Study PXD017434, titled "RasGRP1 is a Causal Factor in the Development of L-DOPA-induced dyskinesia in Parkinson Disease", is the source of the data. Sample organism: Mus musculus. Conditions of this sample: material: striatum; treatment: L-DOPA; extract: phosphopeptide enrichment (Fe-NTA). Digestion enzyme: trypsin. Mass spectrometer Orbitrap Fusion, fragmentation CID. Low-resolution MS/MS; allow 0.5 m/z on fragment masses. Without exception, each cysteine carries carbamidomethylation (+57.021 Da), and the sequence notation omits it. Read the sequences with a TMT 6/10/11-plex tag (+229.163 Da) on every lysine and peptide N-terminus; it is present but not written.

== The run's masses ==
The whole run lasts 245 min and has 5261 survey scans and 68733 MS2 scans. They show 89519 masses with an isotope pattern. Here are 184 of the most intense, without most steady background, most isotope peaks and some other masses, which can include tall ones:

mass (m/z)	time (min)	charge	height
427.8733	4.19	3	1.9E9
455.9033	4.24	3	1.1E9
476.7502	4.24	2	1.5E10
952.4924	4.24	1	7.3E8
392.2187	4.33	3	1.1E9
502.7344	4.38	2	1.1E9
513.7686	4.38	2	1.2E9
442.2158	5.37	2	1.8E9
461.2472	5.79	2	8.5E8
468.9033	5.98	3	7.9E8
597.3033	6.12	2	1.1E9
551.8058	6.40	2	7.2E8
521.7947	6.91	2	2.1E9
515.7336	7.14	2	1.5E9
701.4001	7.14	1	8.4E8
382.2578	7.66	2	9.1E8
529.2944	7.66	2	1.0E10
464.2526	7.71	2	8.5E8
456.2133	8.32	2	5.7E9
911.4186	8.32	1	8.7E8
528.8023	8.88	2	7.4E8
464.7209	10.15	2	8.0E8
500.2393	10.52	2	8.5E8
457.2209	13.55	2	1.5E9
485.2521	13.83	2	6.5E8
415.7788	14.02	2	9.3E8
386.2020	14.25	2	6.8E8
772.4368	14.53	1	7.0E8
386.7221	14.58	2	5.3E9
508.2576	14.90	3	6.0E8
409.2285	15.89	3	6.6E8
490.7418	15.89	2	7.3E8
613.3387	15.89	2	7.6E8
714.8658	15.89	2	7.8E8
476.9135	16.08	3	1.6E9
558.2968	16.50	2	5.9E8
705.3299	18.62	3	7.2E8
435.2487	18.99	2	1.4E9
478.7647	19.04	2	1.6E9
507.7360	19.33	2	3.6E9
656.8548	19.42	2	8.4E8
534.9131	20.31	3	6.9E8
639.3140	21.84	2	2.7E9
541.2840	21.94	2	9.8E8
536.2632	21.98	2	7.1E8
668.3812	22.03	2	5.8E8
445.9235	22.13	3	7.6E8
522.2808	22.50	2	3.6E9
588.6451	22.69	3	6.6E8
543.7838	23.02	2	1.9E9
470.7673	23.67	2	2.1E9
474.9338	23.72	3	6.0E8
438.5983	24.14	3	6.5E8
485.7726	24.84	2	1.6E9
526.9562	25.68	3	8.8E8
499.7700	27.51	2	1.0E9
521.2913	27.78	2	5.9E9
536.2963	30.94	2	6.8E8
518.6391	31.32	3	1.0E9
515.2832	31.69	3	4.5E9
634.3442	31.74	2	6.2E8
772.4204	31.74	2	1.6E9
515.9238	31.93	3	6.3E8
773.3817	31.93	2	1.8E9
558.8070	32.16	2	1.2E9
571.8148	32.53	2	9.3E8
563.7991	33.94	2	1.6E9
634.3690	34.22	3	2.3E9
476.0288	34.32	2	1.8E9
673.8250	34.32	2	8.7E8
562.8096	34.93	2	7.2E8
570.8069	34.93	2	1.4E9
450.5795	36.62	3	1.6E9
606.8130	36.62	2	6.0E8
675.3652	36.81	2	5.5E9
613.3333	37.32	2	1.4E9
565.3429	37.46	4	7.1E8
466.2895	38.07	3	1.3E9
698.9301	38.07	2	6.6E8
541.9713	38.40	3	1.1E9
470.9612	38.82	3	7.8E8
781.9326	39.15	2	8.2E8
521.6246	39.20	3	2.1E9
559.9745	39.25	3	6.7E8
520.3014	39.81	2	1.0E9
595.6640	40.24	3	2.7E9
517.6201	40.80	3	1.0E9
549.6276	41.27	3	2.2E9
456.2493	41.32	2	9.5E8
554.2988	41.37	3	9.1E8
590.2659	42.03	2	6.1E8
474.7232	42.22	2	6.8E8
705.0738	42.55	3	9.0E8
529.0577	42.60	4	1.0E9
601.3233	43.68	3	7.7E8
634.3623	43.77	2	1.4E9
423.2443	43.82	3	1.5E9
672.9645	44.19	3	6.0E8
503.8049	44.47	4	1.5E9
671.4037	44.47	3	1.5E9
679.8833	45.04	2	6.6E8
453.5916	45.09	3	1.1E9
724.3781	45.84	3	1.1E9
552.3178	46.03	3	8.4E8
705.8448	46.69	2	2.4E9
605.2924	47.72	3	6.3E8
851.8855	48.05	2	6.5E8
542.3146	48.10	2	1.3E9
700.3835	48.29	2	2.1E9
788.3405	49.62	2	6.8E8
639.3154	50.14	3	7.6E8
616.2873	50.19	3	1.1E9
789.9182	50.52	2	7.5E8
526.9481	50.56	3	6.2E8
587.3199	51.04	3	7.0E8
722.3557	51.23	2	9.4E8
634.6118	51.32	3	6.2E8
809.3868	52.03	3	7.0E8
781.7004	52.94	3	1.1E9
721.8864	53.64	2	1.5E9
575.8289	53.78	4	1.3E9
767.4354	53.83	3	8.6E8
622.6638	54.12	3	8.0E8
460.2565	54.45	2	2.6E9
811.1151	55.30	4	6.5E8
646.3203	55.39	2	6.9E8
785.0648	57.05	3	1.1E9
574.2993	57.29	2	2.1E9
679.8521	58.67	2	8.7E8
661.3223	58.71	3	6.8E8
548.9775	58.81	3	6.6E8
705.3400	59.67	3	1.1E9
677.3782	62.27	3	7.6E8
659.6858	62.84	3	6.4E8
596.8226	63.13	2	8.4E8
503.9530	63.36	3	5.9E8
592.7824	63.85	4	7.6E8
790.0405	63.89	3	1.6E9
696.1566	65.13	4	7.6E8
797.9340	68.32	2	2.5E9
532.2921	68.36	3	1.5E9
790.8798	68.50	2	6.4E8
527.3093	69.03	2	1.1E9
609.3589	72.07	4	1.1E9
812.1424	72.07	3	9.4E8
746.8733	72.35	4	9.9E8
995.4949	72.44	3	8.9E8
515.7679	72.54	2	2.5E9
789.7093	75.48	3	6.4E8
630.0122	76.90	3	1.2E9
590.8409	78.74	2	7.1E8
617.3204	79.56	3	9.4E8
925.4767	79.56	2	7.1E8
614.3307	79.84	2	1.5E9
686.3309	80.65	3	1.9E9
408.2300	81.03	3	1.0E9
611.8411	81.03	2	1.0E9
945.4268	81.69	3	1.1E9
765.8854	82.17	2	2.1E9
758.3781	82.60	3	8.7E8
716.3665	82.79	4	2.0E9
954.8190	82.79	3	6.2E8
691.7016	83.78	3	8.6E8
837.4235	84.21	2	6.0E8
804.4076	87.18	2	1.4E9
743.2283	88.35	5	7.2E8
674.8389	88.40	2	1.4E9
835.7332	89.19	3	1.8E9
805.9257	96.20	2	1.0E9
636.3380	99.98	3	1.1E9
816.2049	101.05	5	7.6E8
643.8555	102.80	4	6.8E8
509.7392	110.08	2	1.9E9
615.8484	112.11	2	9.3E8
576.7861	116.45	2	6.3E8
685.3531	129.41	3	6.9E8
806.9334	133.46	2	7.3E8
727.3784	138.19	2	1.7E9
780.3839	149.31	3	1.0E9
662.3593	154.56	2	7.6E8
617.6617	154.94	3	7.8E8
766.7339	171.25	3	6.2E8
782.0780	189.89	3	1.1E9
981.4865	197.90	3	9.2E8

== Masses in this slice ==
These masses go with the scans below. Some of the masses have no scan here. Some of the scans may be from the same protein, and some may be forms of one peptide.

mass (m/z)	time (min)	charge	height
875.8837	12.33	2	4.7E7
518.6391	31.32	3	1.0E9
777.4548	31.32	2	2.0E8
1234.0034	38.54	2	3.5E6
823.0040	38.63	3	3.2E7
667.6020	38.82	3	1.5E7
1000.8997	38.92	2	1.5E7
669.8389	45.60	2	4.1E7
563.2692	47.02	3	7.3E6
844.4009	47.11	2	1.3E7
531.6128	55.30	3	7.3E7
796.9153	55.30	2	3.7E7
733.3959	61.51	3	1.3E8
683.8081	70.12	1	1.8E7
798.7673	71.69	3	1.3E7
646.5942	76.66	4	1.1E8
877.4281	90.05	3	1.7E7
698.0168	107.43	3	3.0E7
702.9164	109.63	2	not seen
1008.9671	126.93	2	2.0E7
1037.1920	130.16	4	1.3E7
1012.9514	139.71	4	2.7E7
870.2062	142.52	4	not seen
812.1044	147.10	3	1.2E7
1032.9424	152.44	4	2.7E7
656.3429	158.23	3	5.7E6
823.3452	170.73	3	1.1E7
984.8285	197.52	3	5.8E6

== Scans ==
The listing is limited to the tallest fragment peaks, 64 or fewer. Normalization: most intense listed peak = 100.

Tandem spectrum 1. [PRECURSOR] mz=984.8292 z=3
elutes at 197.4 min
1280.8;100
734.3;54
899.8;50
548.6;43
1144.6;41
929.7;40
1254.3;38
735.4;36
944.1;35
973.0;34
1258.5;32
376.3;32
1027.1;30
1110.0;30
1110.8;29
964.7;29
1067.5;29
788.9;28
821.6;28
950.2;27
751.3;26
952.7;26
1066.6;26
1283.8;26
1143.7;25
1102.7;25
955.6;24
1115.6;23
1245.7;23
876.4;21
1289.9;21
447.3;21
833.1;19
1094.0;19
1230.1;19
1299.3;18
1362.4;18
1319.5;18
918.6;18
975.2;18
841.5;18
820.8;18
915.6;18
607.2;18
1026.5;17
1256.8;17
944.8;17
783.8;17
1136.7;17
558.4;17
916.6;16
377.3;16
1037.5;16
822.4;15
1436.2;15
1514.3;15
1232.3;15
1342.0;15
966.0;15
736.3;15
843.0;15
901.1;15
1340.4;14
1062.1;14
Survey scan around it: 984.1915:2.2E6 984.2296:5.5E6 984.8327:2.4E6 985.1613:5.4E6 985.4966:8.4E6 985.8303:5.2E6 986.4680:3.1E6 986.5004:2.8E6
Top hit: AEGSDVANAVLDGADCIMLSGETAK (80%)
Fragment annotation: 376.3 [y(1)], 447.3 [y(2)], 548.6 [y(3)], 734.3 [y(5)], 821.6 [y(6)], 841.5 [b(7)-H2O], 944.8 [b(17) 2+], 1066.6 [b(19) 2+], 1110.0 [b(20) 2+], 1115.6 [a(10)], 1143.7 [b(10)], 1256.8 [b(11)]

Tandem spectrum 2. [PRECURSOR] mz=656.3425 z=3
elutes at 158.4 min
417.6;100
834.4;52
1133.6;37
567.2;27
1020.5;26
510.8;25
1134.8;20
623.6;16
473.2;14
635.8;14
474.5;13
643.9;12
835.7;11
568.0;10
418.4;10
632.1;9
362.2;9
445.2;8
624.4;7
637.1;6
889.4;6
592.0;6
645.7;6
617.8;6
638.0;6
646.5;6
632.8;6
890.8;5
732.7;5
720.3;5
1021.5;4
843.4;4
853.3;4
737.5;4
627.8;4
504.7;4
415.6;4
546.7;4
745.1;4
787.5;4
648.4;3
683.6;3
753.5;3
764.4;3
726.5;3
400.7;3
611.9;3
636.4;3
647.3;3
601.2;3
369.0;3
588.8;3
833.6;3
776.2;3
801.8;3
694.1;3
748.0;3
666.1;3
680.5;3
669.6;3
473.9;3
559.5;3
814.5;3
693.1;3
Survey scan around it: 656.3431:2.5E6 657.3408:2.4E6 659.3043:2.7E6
Top hit: VGSGDMLMLPPS[+79.9663]PK (99%)
Fragment annotation: 417.6 [y(5) 2+], 445.2 [b(7) 2+ or a(3)], 473.2 [y(2) or b(3)], 474.5 [y(6) 2+], 510.8 [b(8) 2+], 567.2 [b(9) 2+], 737.5 [y(4)], 776.2 [b(6)], 834.4 [y(5)], 889.4 [b(7)], 1020.5 [b(8)], 1021.5 [b(8) 13C], 1133.6 [b(9)], 1134.8 [b(9) 13C]

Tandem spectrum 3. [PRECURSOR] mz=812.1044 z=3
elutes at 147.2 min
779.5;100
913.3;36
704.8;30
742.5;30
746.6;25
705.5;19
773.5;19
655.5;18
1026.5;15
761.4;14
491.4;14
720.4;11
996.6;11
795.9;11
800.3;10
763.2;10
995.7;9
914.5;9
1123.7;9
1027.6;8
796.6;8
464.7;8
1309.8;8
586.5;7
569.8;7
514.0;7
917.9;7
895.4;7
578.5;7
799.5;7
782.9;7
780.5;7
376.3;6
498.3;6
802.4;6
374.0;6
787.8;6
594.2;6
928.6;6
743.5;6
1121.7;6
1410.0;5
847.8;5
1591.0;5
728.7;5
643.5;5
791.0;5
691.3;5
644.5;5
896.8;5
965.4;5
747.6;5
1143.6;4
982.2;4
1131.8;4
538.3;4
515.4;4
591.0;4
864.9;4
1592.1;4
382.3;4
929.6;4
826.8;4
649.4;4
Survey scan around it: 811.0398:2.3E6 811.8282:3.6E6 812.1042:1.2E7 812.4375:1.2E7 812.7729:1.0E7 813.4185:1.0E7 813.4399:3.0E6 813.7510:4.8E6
Top hit: LTAAGVGPVQGEVLS[+79.9663]PASDK (99%)
Fragment annotation: 376.3 [y(1)], 464.7 [y(7)-H3PO4 2+], 491.4 [y(2)], 514.0 [y(7) 2+], 515.4 [b(3)], 578.5 [y(3)], 586.5 [b(4)], 591.0 [b(11) 2+], 643.5 [b(5)], 649.4 [y(4)], 655.5 [b(12) 2+], 704.8 [b(13) 2+], 720.4 [y(11) 2+], 742.5 [b(6)], 743.5 [b(6) 13C], 746.6 [y(5)], 747.6 [y(5) 13C], 779.5 [precursor-H3PO4 3+], 795.9 [b(15)-H3PO4 2+], 799.5 [b(7)], 895.4 [y(6)-H2O], 913.3 [y(6)], 914.5 [y(6) 13C], 928.6 [y(7)-H3PO4], 929.6 [y(7)-H3PO4 13C], 995.7 [b(9)], 1026.5 [y(7)], 1027.6 [y(7) 13C], 1123.7 [b(10)], 1309.8 [b(12)], 1591.0 [b(15)-H3PO4], 1592.1 [b(15)-H3PO4 13C]

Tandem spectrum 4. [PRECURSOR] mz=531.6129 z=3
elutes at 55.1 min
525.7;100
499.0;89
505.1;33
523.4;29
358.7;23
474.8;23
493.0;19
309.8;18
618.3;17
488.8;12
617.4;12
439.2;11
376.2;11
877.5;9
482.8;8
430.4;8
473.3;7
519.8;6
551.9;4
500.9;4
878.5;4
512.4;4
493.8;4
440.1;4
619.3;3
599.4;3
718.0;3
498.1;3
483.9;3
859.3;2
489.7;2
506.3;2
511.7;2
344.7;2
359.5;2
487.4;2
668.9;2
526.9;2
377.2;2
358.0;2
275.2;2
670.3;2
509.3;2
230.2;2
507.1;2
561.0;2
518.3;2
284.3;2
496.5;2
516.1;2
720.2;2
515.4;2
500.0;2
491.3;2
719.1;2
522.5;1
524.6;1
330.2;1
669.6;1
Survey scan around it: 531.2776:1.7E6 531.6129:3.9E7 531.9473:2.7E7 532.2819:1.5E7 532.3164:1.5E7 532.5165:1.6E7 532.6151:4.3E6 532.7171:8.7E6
Top hit: YRS[+79.9663]PYSGPK (98%)
Fragment annotation: 376.2 [y(1)], 377.2 [y(1) 13C], 430.4 [y(6)-H2O 2+], 439.2 [y(6) 2+], 473.3 [y(2)], 488.8 [b(5) 2+], 499.0 [precursor-H3PO4 3+], 511.7 [b(7)-H3PO4 2+], 525.7 [precursor-H2O 3+], 599.4 [y(4)-H2O], 617.4 [y(4)], 618.3 [b(3)-H3PO4], 619.3 [b(3)-H3PO4 13C], 877.5 [y(6)]

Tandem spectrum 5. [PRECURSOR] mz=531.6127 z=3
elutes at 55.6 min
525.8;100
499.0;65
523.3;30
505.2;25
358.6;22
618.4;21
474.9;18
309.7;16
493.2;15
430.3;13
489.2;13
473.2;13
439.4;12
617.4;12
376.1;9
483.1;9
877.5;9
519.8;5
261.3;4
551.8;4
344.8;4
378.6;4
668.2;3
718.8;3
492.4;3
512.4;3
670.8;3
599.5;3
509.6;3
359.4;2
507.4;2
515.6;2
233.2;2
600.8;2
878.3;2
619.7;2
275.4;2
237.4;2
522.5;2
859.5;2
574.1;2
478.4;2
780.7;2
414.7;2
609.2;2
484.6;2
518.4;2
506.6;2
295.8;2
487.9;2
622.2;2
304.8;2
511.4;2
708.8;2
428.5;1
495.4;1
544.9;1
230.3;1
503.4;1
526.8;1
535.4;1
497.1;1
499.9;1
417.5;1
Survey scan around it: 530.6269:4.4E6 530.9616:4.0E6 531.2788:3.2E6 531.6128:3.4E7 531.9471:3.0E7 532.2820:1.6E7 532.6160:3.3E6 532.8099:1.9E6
Same precursor as scan 4 and at about the same time. Shared peaks include that scan's b(5) 2+, y(1), y(2), y(4), y(6) and y(6) 2+.
Top hit: YRS[+79.9663]PYSGPK (99%)
Fragment annotation: 358.6 [b(3) 2+ or b(4)-H3PO4 2+], 376.1 [y(1)], 430.3 [y(6)-H2O 2+], 439.4 [y(6) 2+], 473.2 [y(2)], 483.1 [b(6)-H3PO4 2+], 489.2 [b(5) 2+], 499.0 [precursor-H3PO4 3+], 525.8 [precursor-H2O 3+], 617.4 [y(4)], 618.4 [b(3)-H3PO4], 877.5 [y(6)]

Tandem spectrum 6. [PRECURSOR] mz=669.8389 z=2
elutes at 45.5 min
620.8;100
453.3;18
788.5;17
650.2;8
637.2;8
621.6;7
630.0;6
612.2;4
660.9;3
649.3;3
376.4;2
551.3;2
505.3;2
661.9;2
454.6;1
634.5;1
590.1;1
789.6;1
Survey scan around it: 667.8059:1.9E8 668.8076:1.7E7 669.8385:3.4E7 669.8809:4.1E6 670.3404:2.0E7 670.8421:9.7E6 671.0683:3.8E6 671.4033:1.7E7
Top hit: GPS[+79.9663]PGEEK (99%)
Fragment annotation: 376.4 [y(1)], 453.3 [b(3)-H3PO4], 551.3 [b(3)], 620.8 [precursor-H3PO4 2+], 660.9 [precursor-H2O 2+], 788.5 [y(5)], 789.6 [y(5) 13C]

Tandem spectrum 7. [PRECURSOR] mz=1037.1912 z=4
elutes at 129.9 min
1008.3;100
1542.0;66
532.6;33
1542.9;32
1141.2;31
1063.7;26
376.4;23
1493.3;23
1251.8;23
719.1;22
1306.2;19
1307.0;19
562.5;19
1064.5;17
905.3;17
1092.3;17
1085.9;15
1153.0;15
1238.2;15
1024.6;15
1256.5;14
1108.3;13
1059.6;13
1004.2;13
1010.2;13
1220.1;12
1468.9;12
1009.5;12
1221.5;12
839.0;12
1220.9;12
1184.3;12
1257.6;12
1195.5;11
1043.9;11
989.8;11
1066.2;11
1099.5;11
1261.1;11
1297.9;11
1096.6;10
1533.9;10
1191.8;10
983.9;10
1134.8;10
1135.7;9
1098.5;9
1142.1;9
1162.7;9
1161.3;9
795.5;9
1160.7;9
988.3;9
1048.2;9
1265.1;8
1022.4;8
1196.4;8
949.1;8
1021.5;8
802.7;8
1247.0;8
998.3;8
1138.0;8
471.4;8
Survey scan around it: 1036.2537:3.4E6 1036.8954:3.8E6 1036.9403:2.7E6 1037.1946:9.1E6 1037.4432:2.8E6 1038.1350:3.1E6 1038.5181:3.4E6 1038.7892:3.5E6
Top hit: GPSS[+79.9663]QEDESGGLEDS[+79.9663]PDRGACSTPEM[+15.9949]PQFESVK selected as M+1 (25%); else GPSSQEDES[+79.9663]GGLEDS[+79.9663]PDRGACSTPEM[+15.9949]PQFESVK selected as M+1 (25%); else GPSSQEDESGGLEDS[+79.9663]PDRGACST[+79.9663]PEM[+15.9949]PQFESVK selected as M+1 (10%); else GPS[+79.9663]SQEDESGGLEDS[+79.9663]PDRGACSTPEM[+15.9949]PQFESVK selected as M+1 (5%)
Fragment annotation under the best match: 376.4 [y(1)], 471.4 [b(3)], 532.6 [y(7) 2+], 562.5 [y(3)], 719.1 [y(10) 2+], 1063.7 [y(7)], 1096.6 [b(19)-H3PO4 2+], 1141.2 [y(18) 2+], 1261.1 [b(21) 2+], 1297.9 [y(21)-H3PO4 2+], 1306.2 [b(23)-H3PO4 2+], 1542.0 [b(26) 2+]

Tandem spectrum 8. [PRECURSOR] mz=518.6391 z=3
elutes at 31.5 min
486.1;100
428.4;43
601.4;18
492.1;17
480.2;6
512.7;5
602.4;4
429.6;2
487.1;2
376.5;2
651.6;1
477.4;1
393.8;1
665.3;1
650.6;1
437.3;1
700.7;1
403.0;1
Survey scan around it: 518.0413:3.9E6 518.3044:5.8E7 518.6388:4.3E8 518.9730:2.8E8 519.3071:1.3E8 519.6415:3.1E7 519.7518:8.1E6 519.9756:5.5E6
Top hit: AQKS[+79.9663]PQK (95%)
Fragment annotation: 428.4 [b(4)-H3PO4 2+], 486.1 [precursor-H3PO4 3+], 601.4 [y(3)], 602.4 [y(3) 13C]

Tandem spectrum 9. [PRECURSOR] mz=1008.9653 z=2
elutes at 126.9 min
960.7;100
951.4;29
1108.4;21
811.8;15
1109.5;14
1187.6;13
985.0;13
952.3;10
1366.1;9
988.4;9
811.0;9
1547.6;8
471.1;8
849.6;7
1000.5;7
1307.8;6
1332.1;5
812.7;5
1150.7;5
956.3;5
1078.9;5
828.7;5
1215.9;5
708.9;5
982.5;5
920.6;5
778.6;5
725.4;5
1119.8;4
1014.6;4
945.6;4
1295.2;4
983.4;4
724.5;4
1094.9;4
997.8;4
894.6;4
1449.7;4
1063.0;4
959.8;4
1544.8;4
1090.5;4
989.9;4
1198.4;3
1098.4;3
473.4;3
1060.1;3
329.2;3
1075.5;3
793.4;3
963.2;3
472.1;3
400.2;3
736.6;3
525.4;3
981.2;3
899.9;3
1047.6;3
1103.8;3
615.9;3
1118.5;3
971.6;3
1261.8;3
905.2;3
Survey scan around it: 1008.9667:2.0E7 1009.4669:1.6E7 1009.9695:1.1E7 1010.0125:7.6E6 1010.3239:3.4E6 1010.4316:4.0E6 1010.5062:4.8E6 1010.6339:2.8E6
Top hit: VAAPSSS[+79.9663]PSAEAEYWR (65%); else VAAPS[+79.9663]SSPSAEAEYWR (10%); else VAAPSS[+79.9663]SPSAEAEYWR (10%)
Fragment annotation under the best match: 329.2 [b(1)], 400.2 [b(2)], 988.4 [b(8)-H2O], 1075.5 [b(9)-H2O], 1090.5 [y(9)-H2O], 1108.4 [y(9)], 1109.5 [y(9) 13C], 1449.7 [y(12)]

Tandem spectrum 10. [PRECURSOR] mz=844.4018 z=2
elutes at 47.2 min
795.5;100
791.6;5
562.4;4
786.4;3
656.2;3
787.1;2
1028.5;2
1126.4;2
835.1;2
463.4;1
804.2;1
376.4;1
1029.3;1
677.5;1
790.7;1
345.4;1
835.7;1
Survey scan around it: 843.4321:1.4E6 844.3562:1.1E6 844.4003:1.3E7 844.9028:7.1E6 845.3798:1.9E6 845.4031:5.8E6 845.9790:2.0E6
Top hit: DQGGS[+79.9663]QEDVSK (99%)
Fragment annotation: 376.4 [y(1)], 463.4 [y(2)], 562.4 [y(3)], 656.2 [b(5)-H3PO4], 677.5 [y(4)], 795.5 [precursor-H3PO4 2+], 1028.5 [b(8)-H3PO4]

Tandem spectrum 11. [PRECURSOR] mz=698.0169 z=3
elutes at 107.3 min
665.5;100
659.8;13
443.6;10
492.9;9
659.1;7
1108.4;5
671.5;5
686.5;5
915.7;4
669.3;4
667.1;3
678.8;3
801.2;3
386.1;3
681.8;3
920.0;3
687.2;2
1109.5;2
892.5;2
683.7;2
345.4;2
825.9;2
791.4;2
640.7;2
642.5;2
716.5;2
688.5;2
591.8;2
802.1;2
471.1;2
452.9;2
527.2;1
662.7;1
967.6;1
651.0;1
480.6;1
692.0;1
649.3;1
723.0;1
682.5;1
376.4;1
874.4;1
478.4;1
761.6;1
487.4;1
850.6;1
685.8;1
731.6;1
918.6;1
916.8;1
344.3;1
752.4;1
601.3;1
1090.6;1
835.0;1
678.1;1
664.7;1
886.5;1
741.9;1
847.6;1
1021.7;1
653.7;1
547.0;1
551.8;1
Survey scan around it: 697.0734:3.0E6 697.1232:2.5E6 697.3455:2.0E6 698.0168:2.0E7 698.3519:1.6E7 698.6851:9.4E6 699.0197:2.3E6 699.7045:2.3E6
Top hit: DKS[+79.9663]DSETEGLVFAR (95%)
Fragment annotation: 345.4 [b(1)], 386.1 [b(3)-H3PO4 2+], 443.6 [b(4)-H3PO4 2+], 492.9 [b(4) 2+], 665.5 [precursor-H3PO4 3+], 667.1 [b(8)-H3PO4 2+], 791.4 [y(7)], 892.5 [y(8)], 1108.4 [y(10)], 1109.5 [y(10) 13C]

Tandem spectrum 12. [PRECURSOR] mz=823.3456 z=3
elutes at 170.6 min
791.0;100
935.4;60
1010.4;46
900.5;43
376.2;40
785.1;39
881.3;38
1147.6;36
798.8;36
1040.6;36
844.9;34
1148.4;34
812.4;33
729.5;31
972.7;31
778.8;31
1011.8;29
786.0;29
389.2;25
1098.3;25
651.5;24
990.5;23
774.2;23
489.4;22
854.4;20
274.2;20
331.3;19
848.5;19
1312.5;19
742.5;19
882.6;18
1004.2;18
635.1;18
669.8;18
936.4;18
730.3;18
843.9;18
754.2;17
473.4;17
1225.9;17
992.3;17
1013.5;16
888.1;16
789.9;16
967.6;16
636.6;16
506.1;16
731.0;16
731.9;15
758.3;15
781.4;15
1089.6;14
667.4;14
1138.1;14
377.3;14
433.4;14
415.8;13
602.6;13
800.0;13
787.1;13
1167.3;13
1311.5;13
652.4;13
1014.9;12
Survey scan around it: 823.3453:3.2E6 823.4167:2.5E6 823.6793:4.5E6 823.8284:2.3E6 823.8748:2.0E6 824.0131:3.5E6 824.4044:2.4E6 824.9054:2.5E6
Top hit: T[+79.9663]PEELDDSDFETEDFDVR (80%); else TPEELDDS[+79.9663]DFETEDFDVR (15%)
Fragment annotation under the best match: 274.2 [y(2)], 389.2 [y(3)], 651.5 [y(5)], 652.4 [y(5) 13C], 781.4 [b(5)-H3PO4], 791.0 [precursor-H3PO4 3+], 844.9 [b(12) 2+], 881.3 [y(7)], 900.5 [b(13)-H2O 2+], 992.3 [y(8)-H2O], 1010.4 [y(8)], 1040.6 [b(15) 2+], 1147.6 [b(17) 2+], 1311.5 [b(9)]

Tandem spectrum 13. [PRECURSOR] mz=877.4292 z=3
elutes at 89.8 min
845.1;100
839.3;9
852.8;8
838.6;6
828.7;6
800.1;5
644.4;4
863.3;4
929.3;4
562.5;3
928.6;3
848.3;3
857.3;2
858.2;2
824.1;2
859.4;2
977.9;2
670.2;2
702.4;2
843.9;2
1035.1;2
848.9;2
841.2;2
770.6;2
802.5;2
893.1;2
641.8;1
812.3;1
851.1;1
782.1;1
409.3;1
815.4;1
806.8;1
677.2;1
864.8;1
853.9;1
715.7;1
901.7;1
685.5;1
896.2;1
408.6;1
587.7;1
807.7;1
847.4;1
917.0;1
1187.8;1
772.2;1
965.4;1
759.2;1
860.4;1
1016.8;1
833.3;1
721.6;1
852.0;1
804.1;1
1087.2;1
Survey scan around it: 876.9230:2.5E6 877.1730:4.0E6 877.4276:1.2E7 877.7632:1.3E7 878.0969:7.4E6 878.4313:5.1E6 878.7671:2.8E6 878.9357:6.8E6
Top hit: LETSLQDRDQGGS[+79.9663]QEDVSK (90%)
Fragment annotation: 562.5 [y(3)], 644.4 [b(9) 2+], 800.1 [b(13)-H3PO4 2+], 845.1 [precursor-H3PO4 3+], 928.6 [b(15)-H3PO4 2+], 929.3 [y(14) 2+]

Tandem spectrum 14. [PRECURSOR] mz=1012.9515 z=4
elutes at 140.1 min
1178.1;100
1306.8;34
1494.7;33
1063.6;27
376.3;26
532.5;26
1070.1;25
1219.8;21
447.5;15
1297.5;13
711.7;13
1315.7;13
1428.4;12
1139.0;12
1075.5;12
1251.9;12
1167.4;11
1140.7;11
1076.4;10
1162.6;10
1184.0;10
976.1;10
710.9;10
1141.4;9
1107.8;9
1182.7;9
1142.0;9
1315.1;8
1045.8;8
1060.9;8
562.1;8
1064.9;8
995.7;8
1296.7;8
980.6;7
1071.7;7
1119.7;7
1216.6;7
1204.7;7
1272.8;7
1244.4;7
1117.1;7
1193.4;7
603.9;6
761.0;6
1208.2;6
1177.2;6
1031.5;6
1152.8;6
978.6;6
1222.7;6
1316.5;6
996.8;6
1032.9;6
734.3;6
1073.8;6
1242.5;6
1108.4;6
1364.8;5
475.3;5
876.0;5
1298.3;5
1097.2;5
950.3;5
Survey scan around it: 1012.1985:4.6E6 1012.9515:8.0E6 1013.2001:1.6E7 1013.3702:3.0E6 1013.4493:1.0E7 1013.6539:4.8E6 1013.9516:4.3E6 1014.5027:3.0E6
Top hit: GPSSQEDESGGLEDS[+79.9663]PDRGACSTPEMPQFESVK (30%); else GPSSQEDESGGLEDSPDRGACST[+79.9663]PEMPQFESVK (25%); else GPSSQEDESGGLEDSPDRGACS[+79.9663]TPEMPQFESVK (15%); else GPSS[+79.9663]QEDESGGLEDSPDRGACSTPEMPQFESVK (5%)
Fragment annotation under the best match: 376.3 [y(1)], 475.3 [y(2)], 532.5 [y(7) 2+], 710.9 [y(10) 2+], 1031.5 [a(8)], 1063.6 [y(7)], 1075.5 [y(17)-H2O 2+], 1141.4 [b(20) 2+], 1167.4 [y(19)-H3PO4 2+], 1216.6 [y(19) 2+], 1242.5 [b(11)-H2O], 1306.8 [b(23)-NH3 2+ or y(9)-NH3], 1428.4 [b(25) 2+]

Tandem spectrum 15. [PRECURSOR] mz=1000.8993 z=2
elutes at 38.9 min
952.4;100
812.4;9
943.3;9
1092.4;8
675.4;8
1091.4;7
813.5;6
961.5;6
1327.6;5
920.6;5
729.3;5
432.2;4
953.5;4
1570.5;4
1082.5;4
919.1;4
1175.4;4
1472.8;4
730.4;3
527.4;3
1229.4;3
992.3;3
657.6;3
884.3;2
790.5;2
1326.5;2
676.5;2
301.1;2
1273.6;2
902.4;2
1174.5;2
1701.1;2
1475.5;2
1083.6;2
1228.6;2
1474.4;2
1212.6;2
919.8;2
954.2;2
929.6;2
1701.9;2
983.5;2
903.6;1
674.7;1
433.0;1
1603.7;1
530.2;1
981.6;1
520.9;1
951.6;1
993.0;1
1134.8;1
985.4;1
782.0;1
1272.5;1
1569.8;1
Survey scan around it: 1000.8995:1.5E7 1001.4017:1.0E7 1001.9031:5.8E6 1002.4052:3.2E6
Top hit: APESDT[+79.9663]GDEDQDQER (98%)
Fragment annotation: 301.1 [b(1)], 432.2 [y(3)], 433.0 [y(3) 13C], 527.4 [b(3)], 675.4 [y(5)], 676.5 [y(5) 13C], 729.3 [b(5)], 790.5 [y(6)], 812.4 [b(6)-H3PO4], 902.4 [y(7)-NH3], 1082.5 [b(8)], 1083.6 [b(8) 13C], 1091.4 [y(9)], 1174.5 [y(10)-H3PO4], 1228.6 [b(10)-H3PO4], 1326.5 [b(10)]

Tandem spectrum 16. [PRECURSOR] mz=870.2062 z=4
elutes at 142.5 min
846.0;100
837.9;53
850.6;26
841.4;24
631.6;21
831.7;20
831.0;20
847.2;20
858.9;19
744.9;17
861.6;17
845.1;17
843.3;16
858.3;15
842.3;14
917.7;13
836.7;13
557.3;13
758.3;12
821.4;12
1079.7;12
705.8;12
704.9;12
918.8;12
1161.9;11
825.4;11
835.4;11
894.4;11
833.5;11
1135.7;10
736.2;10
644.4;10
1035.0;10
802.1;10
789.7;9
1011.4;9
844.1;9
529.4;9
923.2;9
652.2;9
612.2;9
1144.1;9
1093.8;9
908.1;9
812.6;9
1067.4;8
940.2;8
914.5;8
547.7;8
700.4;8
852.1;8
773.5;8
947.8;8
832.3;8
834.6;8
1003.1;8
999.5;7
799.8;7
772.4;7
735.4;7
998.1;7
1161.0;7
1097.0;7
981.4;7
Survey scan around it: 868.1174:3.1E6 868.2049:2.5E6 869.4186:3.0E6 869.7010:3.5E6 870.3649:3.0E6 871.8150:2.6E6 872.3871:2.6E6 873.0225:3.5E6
Top hit: EGLDISHLQGQEELLSSQEKS[+79.9663]PGTK (65%); else EGLDISHLQGQEELLSS[+79.9663]QEKSPGTK (5%); else EGLDISHLQGQEELLS[+79.9663]SQEKSPGTK (5%)
Fragment annotation under the best match: 529.4 [b(3) or y(6)-H3PO4 2+], 644.4 [b(4)], 700.4 [y(5)-H3PO4], 846.0 [precursor-H3PO4 4+]

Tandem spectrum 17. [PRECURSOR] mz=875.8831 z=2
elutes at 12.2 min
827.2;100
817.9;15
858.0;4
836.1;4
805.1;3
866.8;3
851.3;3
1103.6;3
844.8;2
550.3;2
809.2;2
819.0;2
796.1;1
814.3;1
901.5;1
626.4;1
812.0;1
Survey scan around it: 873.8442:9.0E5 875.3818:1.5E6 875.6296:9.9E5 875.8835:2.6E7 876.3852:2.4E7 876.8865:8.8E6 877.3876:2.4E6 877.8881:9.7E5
Top hit: HNS[+79.9663]TTSSTSSGGYR (75%)
Fragment annotation: 550.3 [b(3)-H3PO4], 626.4 [y(6)], 827.2 [precursor-H3PO4 2+], 1103.6 [y(11)]

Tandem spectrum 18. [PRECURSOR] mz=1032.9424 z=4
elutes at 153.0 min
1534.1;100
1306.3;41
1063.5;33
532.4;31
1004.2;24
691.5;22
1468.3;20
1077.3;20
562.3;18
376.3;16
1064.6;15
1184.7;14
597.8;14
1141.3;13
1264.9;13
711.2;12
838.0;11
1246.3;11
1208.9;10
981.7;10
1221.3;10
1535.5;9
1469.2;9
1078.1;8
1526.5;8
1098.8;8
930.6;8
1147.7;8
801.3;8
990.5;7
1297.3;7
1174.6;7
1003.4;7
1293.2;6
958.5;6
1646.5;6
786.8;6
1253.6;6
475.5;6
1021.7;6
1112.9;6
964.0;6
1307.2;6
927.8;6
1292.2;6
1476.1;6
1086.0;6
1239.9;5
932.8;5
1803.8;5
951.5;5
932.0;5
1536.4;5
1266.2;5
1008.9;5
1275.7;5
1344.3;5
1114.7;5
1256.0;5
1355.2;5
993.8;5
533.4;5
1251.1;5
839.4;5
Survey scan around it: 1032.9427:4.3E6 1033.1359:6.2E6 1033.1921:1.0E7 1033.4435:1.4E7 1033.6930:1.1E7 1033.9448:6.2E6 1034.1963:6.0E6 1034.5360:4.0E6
Top hit: GPSSQEDESGGLEDS[+79.9663]PDRGACST[+79.9663]PEMPQFESVK (40%); else GPSSQEDESGGLEDS[+79.9663]PDRGACS[+79.9663]TPEMPQFESVK (15%); else GPSSQEDES[+79.9663]GGLEDSPDRGACST[+79.9663]PEMPQFESVK (10%); else GPSSQEDES[+79.9663]GGLEDS[+79.9663]PDRGACSTPEMPQFESVK (5%)
Fragment annotation under the best match: 376.3 [y(1)], 475.5 [y(2)], 532.4 [y(7) 2+], 562.3 [y(3)], 597.8 [y(8) 2+], 691.5 [y(4)], 711.2 [y(10) 2+], 801.3 [y(11) 2+], 930.6 [b(7)], 1063.5 [y(7)], 1064.6 [y(7) 13C], 1077.3 [b(18) 2+], 1141.3 [b(20) 2+], 1221.3 [b(21) 2+], 1264.9 [b(22) 2+ or y(20)-H3PO4 2+], 1306.3 [b(23)-H3PO4 2+], 1468.3 [b(25) 2+], 1535.5 [y(25) 2+]

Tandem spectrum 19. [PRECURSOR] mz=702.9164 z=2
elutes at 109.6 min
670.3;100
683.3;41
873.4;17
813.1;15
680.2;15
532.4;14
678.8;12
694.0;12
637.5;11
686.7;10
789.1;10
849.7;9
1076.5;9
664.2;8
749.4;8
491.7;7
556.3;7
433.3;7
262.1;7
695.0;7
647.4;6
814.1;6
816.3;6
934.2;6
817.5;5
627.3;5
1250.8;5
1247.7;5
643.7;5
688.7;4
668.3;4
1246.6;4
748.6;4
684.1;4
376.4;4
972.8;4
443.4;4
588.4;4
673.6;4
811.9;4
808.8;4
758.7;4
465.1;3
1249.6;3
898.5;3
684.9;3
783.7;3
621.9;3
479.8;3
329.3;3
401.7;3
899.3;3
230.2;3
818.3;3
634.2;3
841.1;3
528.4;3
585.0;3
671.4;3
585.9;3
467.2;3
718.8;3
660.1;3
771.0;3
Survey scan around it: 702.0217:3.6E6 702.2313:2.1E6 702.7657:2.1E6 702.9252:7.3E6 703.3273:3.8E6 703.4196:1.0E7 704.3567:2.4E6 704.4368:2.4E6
Top hit: VNLAMDVGK (95%)
Fragment annotation: 329.3 [b(1)], 376.4 [y(1)], 433.3 [y(2)], 443.4 [b(2)], 528.4 [a(3)], 532.4 [y(3)], 556.3 [b(3)], 627.3 [b(4)], 647.4 [y(4)], 694.0 [precursor-H2O 2+], 758.7 [b(5)], 849.7 [y(6)], 873.4 [b(6)], 972.8 [b(7)], 1076.5 [y(8)]

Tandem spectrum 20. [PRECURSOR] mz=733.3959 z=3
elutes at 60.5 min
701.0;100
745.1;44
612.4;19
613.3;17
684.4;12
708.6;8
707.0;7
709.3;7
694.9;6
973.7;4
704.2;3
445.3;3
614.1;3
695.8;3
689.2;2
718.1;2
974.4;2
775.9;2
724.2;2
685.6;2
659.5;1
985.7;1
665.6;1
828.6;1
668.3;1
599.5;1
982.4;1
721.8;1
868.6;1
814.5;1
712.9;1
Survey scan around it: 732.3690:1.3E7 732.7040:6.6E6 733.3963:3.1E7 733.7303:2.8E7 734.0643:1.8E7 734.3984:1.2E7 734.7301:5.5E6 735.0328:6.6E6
Top hit: TNPPTQKPPS[+79.9663]PPVSGR (90%)
Fragment annotation: 445.3 [b(2)], 612.4 [y(6)], 701.0 [precursor-H3PO4 3+], 745.1 [b(10)-H3PO4 2+], 973.7 [y(9)]

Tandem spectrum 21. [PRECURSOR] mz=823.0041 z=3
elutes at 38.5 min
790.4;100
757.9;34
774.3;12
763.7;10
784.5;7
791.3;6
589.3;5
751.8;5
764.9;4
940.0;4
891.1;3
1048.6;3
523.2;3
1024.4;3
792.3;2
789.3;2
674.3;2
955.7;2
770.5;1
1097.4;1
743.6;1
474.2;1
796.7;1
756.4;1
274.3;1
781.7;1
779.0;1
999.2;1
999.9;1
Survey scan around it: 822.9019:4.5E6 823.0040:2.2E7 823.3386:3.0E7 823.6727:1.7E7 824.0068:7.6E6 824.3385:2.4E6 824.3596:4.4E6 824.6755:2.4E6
Top hit: EDDAES[+79.9663]GGRRS[+79.9663]EAEEGEVR (90%)
Fragment annotation: 474.2 [b(2)], 790.4 [precursor-H3PO4 3+], 1048.6 [b(17)-H3PO4 2+]

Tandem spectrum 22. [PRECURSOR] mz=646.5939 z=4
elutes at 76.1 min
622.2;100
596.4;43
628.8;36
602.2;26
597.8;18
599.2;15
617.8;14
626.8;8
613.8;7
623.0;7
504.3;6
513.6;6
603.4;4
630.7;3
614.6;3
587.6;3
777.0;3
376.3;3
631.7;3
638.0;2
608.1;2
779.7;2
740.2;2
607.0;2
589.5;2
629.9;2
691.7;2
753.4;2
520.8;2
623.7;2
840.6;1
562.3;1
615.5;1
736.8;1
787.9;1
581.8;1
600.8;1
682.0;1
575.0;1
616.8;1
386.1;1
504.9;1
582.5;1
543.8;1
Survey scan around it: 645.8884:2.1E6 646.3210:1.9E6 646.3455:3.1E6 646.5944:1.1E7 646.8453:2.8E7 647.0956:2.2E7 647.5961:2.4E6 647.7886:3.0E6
Top hit: RLPSSPAS[+79.9663]PSPKGT[+79.9663]PEK (35%); else RLPSSPAS[+79.9663]PS[+79.9663]PKGTPEK (25%); else RLPSSPASPS[+79.9663]PKGT[+79.9663]PEK (15%); else RLPSS[+79.9663]PASPSPKGT[+79.9663]PEK (10%)
Fragment annotation under the best match: 376.3 [y(1)], 504.3 [b(8)-H3PO4 2+], 596.4 [b(3)], 599.2 [y(7)-H3PO4 2+ or y(6) 2+], 602.2 [y(3) or b(9) 2+], 622.2 [precursor-H3PO4 4+], 740.2 [y(9) 2+]

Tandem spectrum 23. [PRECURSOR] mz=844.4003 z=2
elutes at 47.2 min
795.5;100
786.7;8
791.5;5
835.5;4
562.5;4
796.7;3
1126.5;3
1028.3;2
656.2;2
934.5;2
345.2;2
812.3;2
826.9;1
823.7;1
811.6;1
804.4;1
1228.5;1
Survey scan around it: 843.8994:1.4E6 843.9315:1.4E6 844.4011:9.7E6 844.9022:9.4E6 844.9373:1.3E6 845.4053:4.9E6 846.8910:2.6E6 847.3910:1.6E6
Top hit: DQGGS[+79.9663]QEDVSK (90%)
Fragment annotation: 345.2 [b(1)], 562.5 [y(3)], 795.5 [precursor-H3PO4 2+], 835.5 [precursor-H2O 2+], 1028.3 [b(8)-H3PO4], 1126.5 [b(8)]

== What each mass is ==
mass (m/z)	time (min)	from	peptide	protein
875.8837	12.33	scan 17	HNS[+79.9663]TTSSTSSGGYR (uncertain)	Abi1, if the peptide is right
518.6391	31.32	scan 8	AQKS[+79.9663]PQK	Epb41l1
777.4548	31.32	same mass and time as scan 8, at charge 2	AQKS[+79.9663]PQK	Epb41l1
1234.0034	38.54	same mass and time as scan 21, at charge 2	EDDAES[+79.9663]GGRRS[+79.9663]EAEEGEVR	Epb41l1
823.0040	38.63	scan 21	EDDAES[+79.9663]GGRRS[+79.9663]EAEEGEVR	Epb41l1
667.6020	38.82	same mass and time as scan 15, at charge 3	APESDT[+79.9663]GDEDQDQER	Epb41l1
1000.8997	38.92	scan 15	APESDT[+79.9663]GDEDQDQER	Epb41l1
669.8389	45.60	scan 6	GPS[+79.9663]PGEEK	Arfgef3
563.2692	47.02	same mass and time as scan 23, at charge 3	DQGGS[+79.9663]QEDVSK	Epb41l1
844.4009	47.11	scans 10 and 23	DQGGS[+79.9663]QEDVSK	Epb41l1
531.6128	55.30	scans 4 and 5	YRS[+79.9663]PYSGPK	Rbm39
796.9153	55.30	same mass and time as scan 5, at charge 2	YRS[+79.9663]PYSGPK	Rbm39
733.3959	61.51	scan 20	TNPPTQKPPS[+79.9663]PPVSGR	Abi1
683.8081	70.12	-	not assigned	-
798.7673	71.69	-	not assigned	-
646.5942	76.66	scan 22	RLPSSPAS[+79.9663]PSPKGT[+79.9663]PEK (site uncertain)	Epb41l1
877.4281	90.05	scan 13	LETSLQDRDQGGS[+79.9663]QEDVSK	Epb41l1
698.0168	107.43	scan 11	DKS[+79.9663]DSETEGLVFAR	Epb41l1
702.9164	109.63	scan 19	VNLAMDVGK	Pkm
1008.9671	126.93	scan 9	VAAPSSS[+79.9663]PSAEAEYWR (site uncertain)	Arfgef3
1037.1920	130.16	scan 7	GPSS[+79.9663]QEDESGGLEDS[+79.9663]PDRGACSTPEM[+15.9949]PQFESVK selected as M+1 (only a guess)	Epb41l1, if the peptide is right
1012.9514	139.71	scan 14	GPSSQEDESGGLEDS[+79.9663]PDRGACSTPEMPQFESVK (only a guess)	Epb41l1, if the peptide is right
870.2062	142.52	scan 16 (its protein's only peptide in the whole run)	EGLDISHLQGQEELLSSQEKS[+79.9663]PGTK (uncertain)	Slc12a2, if the peptide is right (rests on one peptide)
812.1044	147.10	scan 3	LTAAGVGPVQGEVLS[+79.9663]PASDK	Epb41l1
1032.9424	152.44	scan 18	GPSSQEDESGGLEDS[+79.9663]PDRGACST[+79.9663]PEMPQFESVK (only a guess)	Epb41l1, if the peptide is right
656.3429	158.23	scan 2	VGSGDMLMLPPS[+79.9663]PK	Arfgef3
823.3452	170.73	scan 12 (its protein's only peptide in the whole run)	T[+79.9663]PEELDDSDFETEDFDVR (site uncertain)	Ctnna1 (rests on one peptide)
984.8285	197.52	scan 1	AEGSDVANAVLDGADCIMLSGETAK (uncertain)	Pkm, if the peptide is right

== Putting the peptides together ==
- Scans 2, 6 and 9: 3 peptides of Brefeldin A-inhibited guanine nucleotide-exchange protein 3 (Arfgef3, Q3UGY8). These scans cover residues 1640-1655, 1734-1741 and 1973-1986 of its 2170 residues.
- Scans 3, 8, 10, 11, 13, 15, 21, 22 and 23: 8 peptides of Erythrocyte membrane protein band 4.1 like 1 (Epb41l1, E9PV14). These scans cover residues 83-89, 455-473, 536-552, 699-718, 1065-1083, 1252-1266 and 1323-1336 of its 1556 residues. Scans 7, 14 and 18 may belong here too.